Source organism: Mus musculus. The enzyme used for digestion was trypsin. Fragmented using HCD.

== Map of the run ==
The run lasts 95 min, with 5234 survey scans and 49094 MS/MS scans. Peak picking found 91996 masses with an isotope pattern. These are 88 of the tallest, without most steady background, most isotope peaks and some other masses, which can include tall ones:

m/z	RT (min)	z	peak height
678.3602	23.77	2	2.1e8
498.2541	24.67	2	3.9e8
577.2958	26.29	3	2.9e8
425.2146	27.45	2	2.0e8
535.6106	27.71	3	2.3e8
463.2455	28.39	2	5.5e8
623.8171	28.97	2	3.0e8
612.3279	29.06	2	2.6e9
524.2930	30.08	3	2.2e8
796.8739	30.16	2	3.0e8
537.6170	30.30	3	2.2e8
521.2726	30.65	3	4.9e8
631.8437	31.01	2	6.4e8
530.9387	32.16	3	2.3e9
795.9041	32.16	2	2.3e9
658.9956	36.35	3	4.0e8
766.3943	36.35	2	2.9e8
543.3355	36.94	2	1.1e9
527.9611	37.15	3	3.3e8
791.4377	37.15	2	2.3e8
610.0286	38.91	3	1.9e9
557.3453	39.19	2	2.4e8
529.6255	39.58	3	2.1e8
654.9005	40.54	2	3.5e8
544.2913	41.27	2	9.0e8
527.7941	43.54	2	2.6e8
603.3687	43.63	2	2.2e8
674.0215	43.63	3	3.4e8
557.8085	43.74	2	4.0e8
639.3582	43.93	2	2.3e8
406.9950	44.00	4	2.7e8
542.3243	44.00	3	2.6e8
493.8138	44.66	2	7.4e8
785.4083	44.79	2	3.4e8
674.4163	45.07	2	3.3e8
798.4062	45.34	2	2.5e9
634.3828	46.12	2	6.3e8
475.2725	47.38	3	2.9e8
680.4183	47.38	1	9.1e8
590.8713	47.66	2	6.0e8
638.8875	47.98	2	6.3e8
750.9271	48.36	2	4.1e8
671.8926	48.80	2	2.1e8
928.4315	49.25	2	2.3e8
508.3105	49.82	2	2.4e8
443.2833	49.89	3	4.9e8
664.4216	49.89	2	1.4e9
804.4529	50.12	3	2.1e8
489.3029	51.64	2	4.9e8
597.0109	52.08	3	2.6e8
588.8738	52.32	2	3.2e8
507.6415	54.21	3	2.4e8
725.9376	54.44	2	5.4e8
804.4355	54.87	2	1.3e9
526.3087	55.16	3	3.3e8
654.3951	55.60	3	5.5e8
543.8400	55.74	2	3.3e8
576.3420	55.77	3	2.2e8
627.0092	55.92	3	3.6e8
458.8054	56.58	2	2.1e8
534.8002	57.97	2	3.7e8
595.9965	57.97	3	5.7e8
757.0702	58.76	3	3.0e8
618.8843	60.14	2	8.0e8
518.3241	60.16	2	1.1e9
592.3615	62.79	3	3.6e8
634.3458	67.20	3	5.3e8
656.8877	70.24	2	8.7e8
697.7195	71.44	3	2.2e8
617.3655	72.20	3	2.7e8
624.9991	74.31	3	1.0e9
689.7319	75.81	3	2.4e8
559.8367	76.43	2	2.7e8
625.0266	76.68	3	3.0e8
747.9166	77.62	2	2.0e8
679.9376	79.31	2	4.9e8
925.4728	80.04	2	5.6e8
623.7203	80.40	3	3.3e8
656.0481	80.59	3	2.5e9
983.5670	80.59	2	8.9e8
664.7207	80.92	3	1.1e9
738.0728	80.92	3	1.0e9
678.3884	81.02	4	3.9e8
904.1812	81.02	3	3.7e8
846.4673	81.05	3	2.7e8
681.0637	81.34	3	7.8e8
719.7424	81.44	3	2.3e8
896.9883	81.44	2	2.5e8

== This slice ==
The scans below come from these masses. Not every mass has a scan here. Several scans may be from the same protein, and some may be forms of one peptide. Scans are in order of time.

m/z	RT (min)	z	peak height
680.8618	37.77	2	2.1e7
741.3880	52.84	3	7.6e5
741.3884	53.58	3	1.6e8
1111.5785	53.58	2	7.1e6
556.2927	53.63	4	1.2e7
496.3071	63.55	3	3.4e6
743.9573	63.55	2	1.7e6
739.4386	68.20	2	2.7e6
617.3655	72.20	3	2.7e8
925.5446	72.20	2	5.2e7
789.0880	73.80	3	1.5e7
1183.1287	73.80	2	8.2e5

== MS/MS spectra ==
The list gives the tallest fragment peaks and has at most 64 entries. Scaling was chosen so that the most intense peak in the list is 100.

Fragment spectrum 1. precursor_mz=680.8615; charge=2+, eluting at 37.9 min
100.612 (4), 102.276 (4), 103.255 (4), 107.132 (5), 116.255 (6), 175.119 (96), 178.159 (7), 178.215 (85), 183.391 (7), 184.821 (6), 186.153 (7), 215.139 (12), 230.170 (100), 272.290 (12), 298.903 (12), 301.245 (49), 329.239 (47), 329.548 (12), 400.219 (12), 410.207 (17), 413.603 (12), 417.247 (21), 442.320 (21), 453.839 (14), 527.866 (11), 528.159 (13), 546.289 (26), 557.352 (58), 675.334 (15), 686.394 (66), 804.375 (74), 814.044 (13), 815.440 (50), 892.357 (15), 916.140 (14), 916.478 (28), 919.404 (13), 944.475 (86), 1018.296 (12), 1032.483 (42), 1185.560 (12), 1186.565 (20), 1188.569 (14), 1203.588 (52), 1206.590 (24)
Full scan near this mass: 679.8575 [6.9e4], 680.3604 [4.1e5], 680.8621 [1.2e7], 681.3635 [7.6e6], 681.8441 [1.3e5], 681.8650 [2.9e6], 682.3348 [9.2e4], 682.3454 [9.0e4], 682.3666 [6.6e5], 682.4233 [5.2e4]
ID: [+229.1629]-VLDEEELER
Confidence: confident, 99%
Fragment annotation:
100.612 4 unknown
102.276 4 unknown
103.255 4 unknown
107.132 5 unknown
116.255 6 unknown
175.119 96 y1
178.159 7 unknown
178.215 85 unknown
183.391 7 unknown
184.821 6 unknown
186.153 7 unknown
215.139 12 unknown
230.170 100 intact tag
272.290 12 unknown
298.903 12 unknown
301.245 49 a1
329.239 47 b1
329.548 12 unknown
400.219 12 y3-NH3
410.207 17 unknown
413.603 12 unknown
417.247 21 y3
442.320 21 b2
453.839 14 unknown
527.866 11 unknown
528.159 13 unknown
546.289 26 y4
557.352 58 b3
675.334 15 y5
686.394 66 b4
804.375 74 y6
814.044 13 unknown
815.440 50 b5
892.357 15 unknown
916.140 14 unknown
916.478 28 a6
919.404 13 y7
944.475 86 b6
1018.296 12 unknown
1032.483 42 y8
1185.560 12 unknown
1186.565 20 unknown
1188.569 14 unknown
1203.588 52 unknown
1206.590 24 unknown

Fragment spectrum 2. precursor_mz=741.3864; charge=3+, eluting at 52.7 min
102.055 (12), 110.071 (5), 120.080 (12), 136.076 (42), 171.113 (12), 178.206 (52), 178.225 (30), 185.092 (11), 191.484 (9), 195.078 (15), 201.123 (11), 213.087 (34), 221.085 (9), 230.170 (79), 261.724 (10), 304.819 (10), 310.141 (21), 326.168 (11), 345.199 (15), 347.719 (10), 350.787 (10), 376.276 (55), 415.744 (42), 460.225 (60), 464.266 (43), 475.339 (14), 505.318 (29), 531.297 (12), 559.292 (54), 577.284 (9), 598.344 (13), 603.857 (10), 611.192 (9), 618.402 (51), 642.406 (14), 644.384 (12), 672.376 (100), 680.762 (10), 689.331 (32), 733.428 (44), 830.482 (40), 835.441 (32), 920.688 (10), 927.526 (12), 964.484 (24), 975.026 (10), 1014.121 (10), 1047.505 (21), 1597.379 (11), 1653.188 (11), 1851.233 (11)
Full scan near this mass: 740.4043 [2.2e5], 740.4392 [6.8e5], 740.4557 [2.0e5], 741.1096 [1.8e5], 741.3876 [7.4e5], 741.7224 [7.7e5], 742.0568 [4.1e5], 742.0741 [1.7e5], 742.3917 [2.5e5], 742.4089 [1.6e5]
ID: [+229.1629]-DDVLYETETPPDLEK[+229.1629]
Confidence: confident, 99%
Fragment annotation:
102.055 12 imm(E)
110.071 5 unknown
120.080 12 unknown
136.076 42 imm(Y)
171.113 12 unknown
178.206 52 unknown
178.225 30 unknown
185.092 11 PD-CO internal
191.484 9 unknown
195.078 15 unknown
201.123 11 unknown
213.087 34 PD internal
221.085 9 unknown
230.170 79 intact tag
261.724 10 unknown
304.819 10 unknown
310.141 21 PPD internal
326.168 11 PDL internal
345.199 15 b1
347.719 10 unknown
350.787 10 unknown
376.276 55 y1
415.744 42 y5++
460.225 60 b2
464.266 43 y6++
475.339 14 unknown
505.318 29 y2
531.297 12 a3
559.292 54 b3
577.284 9 unknown
598.344 13 unknown
603.857 10 unknown
611.192 9 unknown
618.402 51 y3
642.406 14 unknown
644.384 12 a4
672.376 100 b4
680.762 10 unknown
689.331 32 unknown
733.428 44 y4
830.482 40 y5
835.441 32 b5
920.688 10 unknown
927.526 12 y6
964.484 24 b6
975.026 10 unknown
1014.121 10 unknown
1047.505 21 unknown
1597.379 11 unknown
1653.188 11 unknown
1851.233 11 unknown

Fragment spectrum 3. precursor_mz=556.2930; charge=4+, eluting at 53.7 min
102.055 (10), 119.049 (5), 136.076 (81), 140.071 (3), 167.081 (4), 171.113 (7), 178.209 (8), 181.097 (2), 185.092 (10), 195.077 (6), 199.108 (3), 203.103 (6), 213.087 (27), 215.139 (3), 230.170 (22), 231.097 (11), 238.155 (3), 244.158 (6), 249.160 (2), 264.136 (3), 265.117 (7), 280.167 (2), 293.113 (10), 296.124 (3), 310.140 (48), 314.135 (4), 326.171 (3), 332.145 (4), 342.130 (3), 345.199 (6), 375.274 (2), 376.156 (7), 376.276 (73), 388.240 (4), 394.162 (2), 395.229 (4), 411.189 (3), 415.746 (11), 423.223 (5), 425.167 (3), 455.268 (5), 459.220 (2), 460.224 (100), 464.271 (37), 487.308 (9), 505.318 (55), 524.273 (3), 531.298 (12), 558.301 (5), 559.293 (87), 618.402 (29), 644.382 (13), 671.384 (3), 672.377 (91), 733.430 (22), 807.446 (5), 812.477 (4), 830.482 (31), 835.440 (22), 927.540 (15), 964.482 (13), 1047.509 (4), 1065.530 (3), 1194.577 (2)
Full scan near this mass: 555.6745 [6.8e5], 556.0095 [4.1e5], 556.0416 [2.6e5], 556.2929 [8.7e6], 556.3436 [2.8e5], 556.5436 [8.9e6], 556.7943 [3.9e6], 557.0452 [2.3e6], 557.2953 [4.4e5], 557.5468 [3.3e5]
Same neutral mass as scan 2, in a different charge state. Recurring here: that scan's y1, y2, y3, y4, y5, y5++, y6 and y6++.
ID: [+229.1629]-DDVLYETETPPDLEK[+229.1629]
Confidence: confident, 99%
Fragment annotation:
102.055 10 imm(E)
119.049 5 unknown
136.076 81 imm(Y)
140.071 3 unknown
167.081 4 unknown
171.113 7 TP-CO internal
178.209 8 unknown
181.097 2 TP-H2O internal
185.092 10 PD-CO internal
195.077 6 unknown
199.108 3 TP internal
203.103 6 ET-CO internal
213.087 27 PD internal
215.139 3 unknown
230.170 22 intact tag
231.097 11 ET internal
238.155 3 unknown
244.158 6 y2-H2O++
249.160 2 unknown
264.136 3 unknown
265.117 7 YE-CO internal
280.167 2 unknown
293.113 10 YE internal
296.124 3 unknown
310.140 48 PPD internal
314.135 4 TET-H2O internal
326.171 3 PDL internal
332.145 4 TET internal
342.130 3 unknown
345.199 6 b1
375.274 2 unknown
376.156 7 unknown
376.276 73 y1
388.240 4 unknown
394.162 2 YET internal
395.229 4 unknown
411.189 3 TPPD internal
415.746 11 y5++
423.223 5 PPDL internal
425.167 3 unknown
455.268 5 y6-H2O++
459.220 2 unknown
460.224 100 b2
464.271 37 y6++
487.308 9 y2-H2O
505.318 55 y2
524.273 3 unknown
531.298 12 a3
558.301 5 unknown
559.293 87 b3
618.402 29 y3
644.382 13 a4
671.384 3 unknown
672.377 91 b4
733.430 22 y4
807.446 5 a5
812.477 4 y5-H2O
830.482 31 y5
835.440 22 b5
927.540 15 y6
964.482 13 b6
1047.509 4 unknown
1065.530 3 b7
1194.577 2 b8

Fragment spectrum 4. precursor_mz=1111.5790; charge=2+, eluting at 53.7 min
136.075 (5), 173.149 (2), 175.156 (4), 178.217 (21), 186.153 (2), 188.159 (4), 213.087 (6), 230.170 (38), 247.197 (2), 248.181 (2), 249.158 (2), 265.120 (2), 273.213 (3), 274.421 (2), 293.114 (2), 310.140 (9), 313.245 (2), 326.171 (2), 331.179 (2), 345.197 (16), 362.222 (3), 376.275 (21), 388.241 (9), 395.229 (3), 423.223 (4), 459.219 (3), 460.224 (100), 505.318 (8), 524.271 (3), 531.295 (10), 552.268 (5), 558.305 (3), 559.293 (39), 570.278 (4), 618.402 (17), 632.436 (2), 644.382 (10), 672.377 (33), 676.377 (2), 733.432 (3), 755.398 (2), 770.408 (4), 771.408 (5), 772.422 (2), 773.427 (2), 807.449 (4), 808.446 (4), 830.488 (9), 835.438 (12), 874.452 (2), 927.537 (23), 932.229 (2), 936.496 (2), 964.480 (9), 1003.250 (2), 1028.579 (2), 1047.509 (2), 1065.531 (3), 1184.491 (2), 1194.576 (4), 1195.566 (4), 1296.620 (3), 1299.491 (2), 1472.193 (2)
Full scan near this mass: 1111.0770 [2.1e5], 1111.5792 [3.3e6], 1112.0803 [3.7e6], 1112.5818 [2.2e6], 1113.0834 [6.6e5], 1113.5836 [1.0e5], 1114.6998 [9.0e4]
Same neutral mass as scan 3, in a different charge state and at about the same time. Shared peaks include that scan's b7, b8, y1, y2, y3, y4, y5 and y6.
ID: [+229.1629]-DDVLYETETPPDLEK[+229.1629]
Confidence: confident, 99%
Fragment annotation:
136.075 5 imm(Y)
173.149 2 unknown
175.156 4 unknown
178.217 21 unknown
186.153 2 unknown
188.159 4 unknown
213.087 6 PD internal
230.170 38 intact tag
247.197 2 unknown
248.181 2 unknown
249.158 2 unknown
265.120 2 YE-CO internal
273.213 3 unknown
274.421 2 unknown
293.114 2 YE internal
310.140 9 PPD internal
313.245 2 unknown
326.171 2 PDL internal
331.179 2 unknown
345.197 16 b1
362.222 3 unknown
376.275 21 y1
388.241 9 unknown
395.229 3 unknown
423.223 4 PPDL internal
459.219 3 unknown
460.224 100 b2
505.318 8 y2
524.271 3 unknown
531.295 10 a3
552.268 5 PPDLE internal
558.305 3 unknown
559.293 39 b3
570.278 4 unknown
618.402 17 y3
632.436 2 unknown
644.382 10 a4
672.377 33 b4
676.377 2 unknown
733.432 3 y4
755.398 2 unknown
770.408 4 unknown
771.408 5 unknown
772.422 2 unknown
773.427 2 unknown
807.449 4 a5
808.446 4 a5 iso1
830.488 9 y5
835.438 12 b5
874.452 2 unknown
927.537 23 y6
932.229 2 unknown
936.496 2 unknown
964.480 9 b6
1003.250 2 unknown
1028.579 2 y7
1047.509 2 b7-H2O
1065.531 3 b7
1184.491 2 unknown
1194.576 4 b8
1195.566 4 unknown
1296.620 3 unknown
1299.491 2 unknown
1472.193 2 unknown

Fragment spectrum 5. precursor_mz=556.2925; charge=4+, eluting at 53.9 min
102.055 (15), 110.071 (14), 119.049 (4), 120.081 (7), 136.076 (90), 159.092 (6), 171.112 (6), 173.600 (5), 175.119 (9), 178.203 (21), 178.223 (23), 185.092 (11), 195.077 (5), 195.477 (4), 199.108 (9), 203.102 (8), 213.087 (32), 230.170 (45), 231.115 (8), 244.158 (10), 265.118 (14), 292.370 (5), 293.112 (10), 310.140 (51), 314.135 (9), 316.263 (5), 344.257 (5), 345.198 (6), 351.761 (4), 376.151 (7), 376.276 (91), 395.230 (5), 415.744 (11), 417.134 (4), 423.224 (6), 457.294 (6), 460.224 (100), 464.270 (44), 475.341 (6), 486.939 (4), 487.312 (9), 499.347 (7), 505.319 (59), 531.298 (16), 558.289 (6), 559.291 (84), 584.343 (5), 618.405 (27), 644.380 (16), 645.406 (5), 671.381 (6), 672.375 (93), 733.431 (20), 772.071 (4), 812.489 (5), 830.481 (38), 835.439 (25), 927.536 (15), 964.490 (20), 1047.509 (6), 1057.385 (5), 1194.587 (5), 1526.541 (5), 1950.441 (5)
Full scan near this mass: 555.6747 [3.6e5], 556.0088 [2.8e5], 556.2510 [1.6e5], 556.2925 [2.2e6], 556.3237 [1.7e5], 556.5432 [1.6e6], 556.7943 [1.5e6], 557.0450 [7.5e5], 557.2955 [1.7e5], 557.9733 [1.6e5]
The same precursor as scan 3 and at about the same time. The peaks in common include scan 3's y1, y2, y3, y4, y5, y5++, y6 and y6++.
ID: [+229.1629]-DDVLYETETPPDLEK[+229.1629]
Confidence: confident, 99%
Fragment annotation:
102.055 15 imm(E)
110.071 14 unknown
119.049 4 unknown
120.081 7 unknown
136.076 90 imm(Y)
159.092 6 unknown
171.112 6 TP-CO internal
173.600 5 unknown
175.119 9 unknown
178.203 21 unknown
178.223 23 unknown
185.092 11 PD-CO internal
195.077 5 unknown
195.477 4 unknown
199.108 9 TP internal
203.102 8 unknown
213.087 32 PD internal
230.170 45 intact tag
231.115 8 unknown
244.158 10 y2-H2O++
265.118 14 YE-CO internal
292.370 5 unknown
293.112 10 YE internal
310.140 51 PPD internal
314.135 9 unknown
316.263 5 unknown
344.257 5 unknown
345.198 6 b1
351.761 4 unknown
376.151 7 unknown
376.276 91 y1
395.230 5 unknown
415.744 11 y5++
417.134 4 unknown
423.224 6 PPDL internal
457.294 6 unknown
460.224 100 b2
464.270 44 y6++
475.341 6 unknown
486.939 4 unknown
487.312 9 y2-H2O
499.347 7 unknown
505.319 59 y2
531.298 16 a3
558.289 6 unknown
559.291 84 b3
584.343 5 unknown
618.405 27 y3
644.380 16 a4
645.406 5 unknown
671.381 6 unknown
672.375 93 b4
733.431 20 y4
772.071 4 unknown
812.489 5 unknown
830.481 38 y5
835.439 25 b5
927.536 15 y6
964.490 20 b6
1047.509 6 b7-H2O
1057.385 5 unknown
1194.587 5 b8
1526.541 5 unknown
1950.441 5 unknown

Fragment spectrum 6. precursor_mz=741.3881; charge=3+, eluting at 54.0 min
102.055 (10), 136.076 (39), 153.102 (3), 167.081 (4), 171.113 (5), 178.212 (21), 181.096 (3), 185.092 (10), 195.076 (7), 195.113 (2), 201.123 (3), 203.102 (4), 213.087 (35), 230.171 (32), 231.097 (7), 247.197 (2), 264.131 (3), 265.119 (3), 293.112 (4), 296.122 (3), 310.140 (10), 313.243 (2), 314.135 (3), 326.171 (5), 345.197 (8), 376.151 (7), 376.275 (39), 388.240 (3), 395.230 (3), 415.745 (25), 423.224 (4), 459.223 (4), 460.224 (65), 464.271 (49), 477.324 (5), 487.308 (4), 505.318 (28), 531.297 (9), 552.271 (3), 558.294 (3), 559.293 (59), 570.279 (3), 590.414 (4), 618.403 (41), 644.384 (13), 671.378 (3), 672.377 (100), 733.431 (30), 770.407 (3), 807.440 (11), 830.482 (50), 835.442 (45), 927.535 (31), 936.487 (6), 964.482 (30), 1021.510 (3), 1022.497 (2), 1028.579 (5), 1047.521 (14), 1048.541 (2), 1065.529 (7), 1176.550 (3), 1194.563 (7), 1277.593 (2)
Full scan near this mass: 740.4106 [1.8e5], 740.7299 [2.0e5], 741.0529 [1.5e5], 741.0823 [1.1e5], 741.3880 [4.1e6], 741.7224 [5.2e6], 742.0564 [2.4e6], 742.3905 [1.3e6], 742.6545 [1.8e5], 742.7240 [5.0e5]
Same neutral mass as scan 3, in a different charge state and at about the same time. The peaks in common include that scan's y1, y2, y3, y4, y5, y5++, y6 and y6++.
ID: [+229.1629]-DDVLYETETPPDLEK[+229.1629]
Confidence: confident, 99%
Fragment annotation:
102.055 10 imm(E)
136.076 39 imm(Y)
153.102 3 unknown
167.081 4 unknown
171.113 5 unknown
178.212 21 unknown
181.096 3 unknown
185.092 10 PD-CO internal
195.076 7 unknown
195.113 2 PP internal
201.123 3 unknown
203.102 4 ET-CO internal
213.087 35 PD internal
230.171 32 intact tag
231.097 7 ET internal
247.197 2 unknown
264.131 3 unknown
265.119 3 YE-CO internal
293.112 4 YE internal
296.122 3 unknown
310.140 10 PPD internal
313.243 2 unknown
314.135 3 unknown
326.171 5 PDL internal
345.197 8 b1
376.151 7 unknown
376.275 39 y1
388.240 3 unknown
395.230 3 unknown
415.745 25 y5++
423.224 4 PPDL internal
459.223 4 unknown
460.224 65 b2
464.271 49 y6++
477.324 5 unknown
487.308 4 y2-H2O
505.318 28 y2
531.297 9 a3
552.271 3 unknown
558.294 3 unknown
559.293 59 b3
570.279 3 unknown
590.414 4 unknown
618.403 41 y3
644.384 13 a4
671.378 3 unknown
672.377 100 b4
733.431 30 y4
770.407 3 unknown
807.440 11 a5
830.482 50 y5
835.442 45 b5
927.535 31 y6
936.487 6 a6
964.482 30 b6
1021.510 3 unknown
1022.497 2 unknown
1028.579 5 y7
1047.521 14 b7-H2O
1048.541 2 unknown
1065.529 7 b7
1176.550 3 unknown
1194.563 7 b8
1277.593 2 unknown

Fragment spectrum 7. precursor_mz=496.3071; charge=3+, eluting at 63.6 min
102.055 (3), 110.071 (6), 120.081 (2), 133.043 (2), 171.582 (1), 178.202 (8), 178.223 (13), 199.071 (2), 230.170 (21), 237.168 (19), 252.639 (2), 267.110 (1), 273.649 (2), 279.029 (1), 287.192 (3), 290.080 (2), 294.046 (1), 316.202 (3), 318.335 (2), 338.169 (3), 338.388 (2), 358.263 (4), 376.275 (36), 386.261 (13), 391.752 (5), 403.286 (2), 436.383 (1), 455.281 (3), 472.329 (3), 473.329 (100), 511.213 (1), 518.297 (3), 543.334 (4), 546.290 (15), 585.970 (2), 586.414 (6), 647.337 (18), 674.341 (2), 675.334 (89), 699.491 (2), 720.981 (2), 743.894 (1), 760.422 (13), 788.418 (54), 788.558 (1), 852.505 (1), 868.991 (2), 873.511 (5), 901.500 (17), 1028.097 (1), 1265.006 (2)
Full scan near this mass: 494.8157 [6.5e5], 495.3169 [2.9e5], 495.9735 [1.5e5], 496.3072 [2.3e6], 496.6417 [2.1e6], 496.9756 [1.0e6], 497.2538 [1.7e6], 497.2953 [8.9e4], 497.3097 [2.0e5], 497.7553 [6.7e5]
ID: [+229.1629]-GVC[+57.0215]ELLIPK[+229.1629]
Confidence: confident, 99%
Fragment annotation:
102.055 3 imm(E)
110.071 6 unknown
120.081 2 unknown
133.043 2 imm(C(cam))
171.582 1 unknown
178.202 8 unknown
178.223 13 unknown
199.071 2 unknown
230.170 21 intact tag
237.168 19 y2++
252.639 2 unknown
267.110 1 unknown
273.649 2 unknown
279.029 1 unknown
287.192 3 b1
290.080 2 C[+57.0215]E internal
294.046 1 unknown
316.202 3 unknown
318.335 2 unknown
338.169 3 unknown
338.388 2 unknown
358.263 4 a2
376.275 36 y1
386.261 13 b2
391.752 5 unknown
403.286 2 unknown
436.383 1 unknown
455.281 3 unknown
472.329 3 unknown
473.329 100 y2
511.213 1 unknown
518.297 3 a3
543.334 4 unknown
546.290 15 b3
585.970 2 unknown
586.414 6 y3
647.337 18 a4
674.341 2 unknown
675.334 89 b4
699.491 2 y4
720.981 2 unknown
743.894 1 unknown
760.422 13 a5
788.418 54 b5
788.558 1 unknown
852.505 1 unknown
868.991 2 unknown
873.511 5 a6
901.500 17 b6
1028.097 1 unknown
1265.006 2 unknown

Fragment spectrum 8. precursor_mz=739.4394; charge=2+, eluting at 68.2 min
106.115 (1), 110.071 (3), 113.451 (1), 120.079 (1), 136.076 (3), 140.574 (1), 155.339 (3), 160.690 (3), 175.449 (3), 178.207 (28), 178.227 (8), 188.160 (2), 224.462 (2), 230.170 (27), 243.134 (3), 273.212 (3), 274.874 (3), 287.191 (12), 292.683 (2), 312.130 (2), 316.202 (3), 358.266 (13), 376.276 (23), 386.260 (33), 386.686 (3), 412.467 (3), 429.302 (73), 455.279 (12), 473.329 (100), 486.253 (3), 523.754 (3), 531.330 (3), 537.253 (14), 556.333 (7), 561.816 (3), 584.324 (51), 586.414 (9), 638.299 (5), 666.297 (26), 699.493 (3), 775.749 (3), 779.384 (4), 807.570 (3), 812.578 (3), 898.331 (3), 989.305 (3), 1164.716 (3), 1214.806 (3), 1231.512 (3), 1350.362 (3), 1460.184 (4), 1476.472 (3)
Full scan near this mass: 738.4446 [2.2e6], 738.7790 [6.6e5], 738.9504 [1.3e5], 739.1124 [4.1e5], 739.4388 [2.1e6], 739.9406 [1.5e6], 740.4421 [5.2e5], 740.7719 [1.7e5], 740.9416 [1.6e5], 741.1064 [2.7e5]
Compared with scan 7, the neutral mass is about 9.04 Da lighter. The peaks in common include that scan's b1, b2, y1, y2, y3 and y4. Shifted by that mass: that scan's b3 to 537.253, b4 to 666.297, b5 to 779.384.
ID: [+229.1629]-GVC[+47.9847]ELLIPK[+229.1629]
Confidence: probable, 90%
Fragment annotation:
106.115 1 unknown
110.071 3 unknown
113.451 1 unknown
120.079 1 unknown
136.076 3 unknown
140.574 1 unknown
155.339 3 unknown
160.690 3 unknown
175.449 3 unknown
178.207 28 unknown
178.227 8 unknown
188.160 2 unknown
224.462 2 unknown
230.170 27 intact tag
243.134 3 EL internal
273.212 3 unknown
274.874 3 unknown
287.191 12 b1
292.683 2 unknown
312.130 2 unknown
316.202 3 unknown
358.266 13 a2
376.276 23 y1
386.260 33 b2
386.686 3 unknown
412.467 3 unknown
429.302 73 unknown
455.279 12 unknown
473.329 100 y2
486.253 3 unknown
523.754 3 unknown
531.330 3 unknown
537.253 14 b3
556.333 7 unknown
561.816 3 unknown
584.324 51 unknown
586.414 9 y3
638.299 5 a4
666.297 26 b4
699.493 3 y4
775.749 3 unknown
779.384 4 b5
807.570 3 unknown
812.578 3 y5
898.331 3 unknown
989.305 3 unknown
1164.716 3 unknown
1214.806 3 unknown
1231.512 3 unknown
1350.362 3 unknown
1460.184 4 unknown
1476.472 3 unknown

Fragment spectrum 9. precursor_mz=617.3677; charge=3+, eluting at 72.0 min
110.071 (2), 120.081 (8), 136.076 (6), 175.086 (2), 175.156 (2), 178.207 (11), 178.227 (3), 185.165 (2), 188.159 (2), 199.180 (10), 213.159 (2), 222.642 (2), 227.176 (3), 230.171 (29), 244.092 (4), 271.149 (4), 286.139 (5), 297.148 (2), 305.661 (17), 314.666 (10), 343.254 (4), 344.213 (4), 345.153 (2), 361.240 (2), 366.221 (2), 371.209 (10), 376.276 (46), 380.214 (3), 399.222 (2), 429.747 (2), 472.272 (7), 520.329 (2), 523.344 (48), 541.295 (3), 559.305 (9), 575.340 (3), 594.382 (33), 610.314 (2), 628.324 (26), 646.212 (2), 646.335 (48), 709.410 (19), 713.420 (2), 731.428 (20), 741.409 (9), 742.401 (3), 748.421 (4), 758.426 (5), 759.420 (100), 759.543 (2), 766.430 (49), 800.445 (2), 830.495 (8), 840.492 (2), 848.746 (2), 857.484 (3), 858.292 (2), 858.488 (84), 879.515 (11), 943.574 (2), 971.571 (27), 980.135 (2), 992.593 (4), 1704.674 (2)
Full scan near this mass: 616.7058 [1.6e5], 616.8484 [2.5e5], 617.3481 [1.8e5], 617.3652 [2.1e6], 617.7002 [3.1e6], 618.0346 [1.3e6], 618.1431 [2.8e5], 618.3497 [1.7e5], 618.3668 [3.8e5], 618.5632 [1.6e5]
ID: [+229.1629]-NQSSLVLIGDAFK[+229.1629]
Confidence: confident, 99%
Fragment annotation:
110.071 2 unknown
120.081 8 imm(F)
136.076 6 unknown
175.086 2 unknown
175.156 2 unknown
178.207 11 unknown
178.227 3 unknown
185.165 2 LV-CO internal
188.159 2 unknown
199.180 10 LI-CO internal
213.159 2 LV internal
222.642 2 unknown
227.176 3 LI internal
230.171 29 intact tag
244.092 4 GDA internal
271.149 4 unknown
286.139 5 IGD internal
297.148 2 unknown
305.661 17 unknown
314.666 10 unknown
343.254 4 unknown
344.213 4 b1
345.153 2 unknown
361.240 2 unknown
366.221 2 unknown
371.209 10 unknown
376.276 46 y1
380.214 3 unknown
399.222 2 LIGD internal
429.747 2 unknown
472.272 7 b2
520.329 2 unknown
523.344 48 y2
541.295 3 b3-H2O
559.305 9 b3
575.340 3 unknown
594.382 33 y3
610.314 2 unknown
628.324 26 b4-H2O
646.212 2 unknown
646.335 48 b4
709.410 19 y4
713.420 2 unknown
731.428 20 a5
741.409 9 b5-H2O
742.401 3 unknown
748.421 4 y5-H2O
758.426 5 unknown
759.420 100 b5
759.543 2 unknown
766.430 49 y5
800.445 2 unknown
830.495 8 a6
840.492 2 unknown
848.746 2 unknown
857.484 3 unknown
858.292 2 unknown
858.488 84 b6
879.515 11 y6
943.574 2 a7
971.571 27 b7
980.135 2 unknown
992.593 4 y7
1704.674 2 unknown

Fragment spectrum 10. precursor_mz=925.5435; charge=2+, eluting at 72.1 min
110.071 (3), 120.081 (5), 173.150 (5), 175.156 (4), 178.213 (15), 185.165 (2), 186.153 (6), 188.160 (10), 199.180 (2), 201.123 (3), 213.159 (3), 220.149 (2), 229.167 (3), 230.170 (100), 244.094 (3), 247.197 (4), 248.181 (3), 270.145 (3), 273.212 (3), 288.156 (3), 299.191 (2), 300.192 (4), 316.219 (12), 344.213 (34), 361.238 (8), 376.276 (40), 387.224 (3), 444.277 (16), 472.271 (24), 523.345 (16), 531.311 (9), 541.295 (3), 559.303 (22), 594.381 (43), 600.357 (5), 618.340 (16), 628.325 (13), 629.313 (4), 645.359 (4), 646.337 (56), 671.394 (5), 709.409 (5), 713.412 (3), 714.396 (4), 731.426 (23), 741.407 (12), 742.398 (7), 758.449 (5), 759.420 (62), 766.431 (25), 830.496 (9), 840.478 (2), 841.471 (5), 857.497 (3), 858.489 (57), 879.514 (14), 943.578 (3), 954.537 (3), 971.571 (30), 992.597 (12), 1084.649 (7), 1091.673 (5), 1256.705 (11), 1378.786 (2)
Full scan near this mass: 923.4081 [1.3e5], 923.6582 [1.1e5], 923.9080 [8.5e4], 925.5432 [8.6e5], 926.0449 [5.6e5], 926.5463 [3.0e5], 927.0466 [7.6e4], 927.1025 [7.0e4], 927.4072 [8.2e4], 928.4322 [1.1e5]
Same neutral mass as scan 9, in a different charge state and at about the same time. Recurring here: scan 9's b7, y1, y2, y3, y4, y5, y6 and y7.
ID: [+229.1629]-NQSSLVLIGDAFK[+229.1629]
Confidence: confident, 99%
Fragment annotation:
110.071 3 unknown
120.081 5 imm(F)
173.150 5 unknown
175.156 4 unknown
178.213 15 unknown
185.165 2 LV-CO internal
186.153 6 unknown
188.160 10 unknown
199.180 2 unknown
201.123 3 SL internal
213.159 3 LV internal
220.149 2 unknown
229.167 3 unknown
230.170 100 intact tag
244.094 3 GDA internal
247.197 4 unknown
248.181 3 unknown
270.145 3 SSL-H2O internal
273.212 3 unknown
288.156 3 SSL internal
299.191 2 unknown
300.192 4 SLV internal
316.219 12 a1
344.213 34 b1
361.238 8 unknown
376.276 40 y1
387.224 3 SSLV internal
444.277 16 a2
472.271 24 b2
523.345 16 y2
531.311 9 a3
541.295 3 b3-H2O
559.303 22 b3
594.381 43 y3
600.357 5 unknown
618.340 16 a4
628.325 13 b4-H2O
629.313 4 b4-NH3
645.359 4 unknown
646.337 56 b4
671.394 5 unknown
709.409 5 y4
713.412 3 unknown
714.396 4 unknown
731.426 23 a5
741.407 12 b5-H2O
742.398 7 b5-NH3
758.449 5 unknown
759.420 62 b5
766.431 25 y5
830.496 9 a6
840.478 2 b6-H2O
841.471 5 unknown
857.497 3 unknown
858.489 57 b6
879.514 14 y6
943.578 3 a7
954.537 3 b7-NH3
971.571 30 b7
992.597 12 y7
1084.649 7 b8
1091.673 5 y8
1256.705 11 b10
1378.786 2 unknown

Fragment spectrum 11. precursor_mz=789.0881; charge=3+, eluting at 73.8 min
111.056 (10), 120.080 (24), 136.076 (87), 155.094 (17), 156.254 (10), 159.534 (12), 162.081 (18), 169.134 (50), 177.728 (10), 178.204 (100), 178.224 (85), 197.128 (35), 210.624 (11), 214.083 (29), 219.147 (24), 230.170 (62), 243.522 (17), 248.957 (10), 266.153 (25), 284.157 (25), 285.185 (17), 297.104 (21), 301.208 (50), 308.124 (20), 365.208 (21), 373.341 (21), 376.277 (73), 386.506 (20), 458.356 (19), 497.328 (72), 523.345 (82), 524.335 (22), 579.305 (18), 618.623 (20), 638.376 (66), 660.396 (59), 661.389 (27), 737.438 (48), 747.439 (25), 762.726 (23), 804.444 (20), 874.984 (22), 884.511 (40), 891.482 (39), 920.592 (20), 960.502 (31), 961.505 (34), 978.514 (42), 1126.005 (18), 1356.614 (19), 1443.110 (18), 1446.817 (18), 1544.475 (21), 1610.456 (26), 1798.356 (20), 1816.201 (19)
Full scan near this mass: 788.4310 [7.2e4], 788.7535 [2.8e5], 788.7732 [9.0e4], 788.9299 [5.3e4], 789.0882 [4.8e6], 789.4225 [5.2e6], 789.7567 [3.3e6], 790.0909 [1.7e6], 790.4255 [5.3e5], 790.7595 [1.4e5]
ID: [+229.1629]-APVYSGSSPVSGYFVDFK[+229.1629]
Confidence: confident, 99%
Fragment annotation:
111.056 10 unknown
120.080 24 imm(F)
136.076 87 imm(Y)
155.094 17 unknown
156.254 10 unknown
159.534 12 unknown
162.081 18 unknown
169.134 50 PV-CO internal
177.728 10 unknown
178.204 100 unknown
178.224 85 unknown
197.128 35 PV internal
210.624 11 unknown
214.083 29 unknown
219.147 24 unknown
230.170 62 intact tag
243.522 17 unknown
248.957 10 unknown
266.153 25 unknown
284.157 25 unknown
285.185 17 unknown
297.104 21 unknown
301.208 50 b1
308.124 20 YSG internal
365.208 21 unknown
373.341 21 unknown
376.277 73 y1
386.506 20 unknown
458.356 19 unknown
497.328 72 b3
523.345 82 y2
524.335 22 unknown
579.305 18 unknown
618.623 20 unknown
638.376 66 y3
660.396 59 b4
661.389 27 unknown
737.438 48 y4
747.439 25 unknown
762.726 23 unknown
804.444 20 b6
874.984 22 unknown
884.511 40 y5
891.482 39 b7
920.592 20 unknown
960.502 31 b8-H2O
961.505 34 b8-H2O iso1
978.514 42 b8
1126.005 18 unknown
1356.614 19 unknown
1443.110 18 unknown
1446.817 18 unknown
1544.475 21 unknown
1610.456 26 unknown
1798.356 20 unknown
1816.201 19 unknown

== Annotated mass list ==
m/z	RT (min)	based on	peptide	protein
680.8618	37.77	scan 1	[+229.1629]-VLDEEELER	Myom2
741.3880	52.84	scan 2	[+229.1629]-DDVLYETETPPDLEK[+229.1629]	Myom2
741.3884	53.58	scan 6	[+229.1629]-DDVLYETETPPDLEK[+229.1629]	Myom2
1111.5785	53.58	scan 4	[+229.1629]-DDVLYETETPPDLEK[+229.1629]	Myom2
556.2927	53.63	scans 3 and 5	[+229.1629]-DDVLYETETPPDLEK[+229.1629]	Myom2
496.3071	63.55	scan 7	[+229.1629]-GVC[+57.0215]ELLIPK[+229.1629]	Myom2
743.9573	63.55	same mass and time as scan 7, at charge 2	[+229.1629]-GVC[+57.0215]ELLIPK[+229.1629]	Myom2
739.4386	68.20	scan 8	[+229.1629]-GVC[+47.9847]ELLIPK[+229.1629]	Myom2
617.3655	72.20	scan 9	[+229.1629]-NQSSLVLIGDAFK[+229.1629]	Myom2
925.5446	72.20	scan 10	[+229.1629]-NQSSLVLIGDAFK[+229.1629]	Myom2
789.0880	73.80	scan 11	[+229.1629]-APVYSGSSPVSGYFVDFK[+229.1629]	Myom2
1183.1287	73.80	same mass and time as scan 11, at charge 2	[+229.1629]-APVYSGSSPVSGYFVDFK[+229.1629]	Myom2

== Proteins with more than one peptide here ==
- Scans 1, 2, 3, 4, 5, 6, 7, 8, 9, 10 and 11: 5 peptides of Myomesin 2 (Myom2, Q14BI5). These scans cover residues 835-852, 995-1003, 1099-1111 and 1166-1189 of its 1463 residues.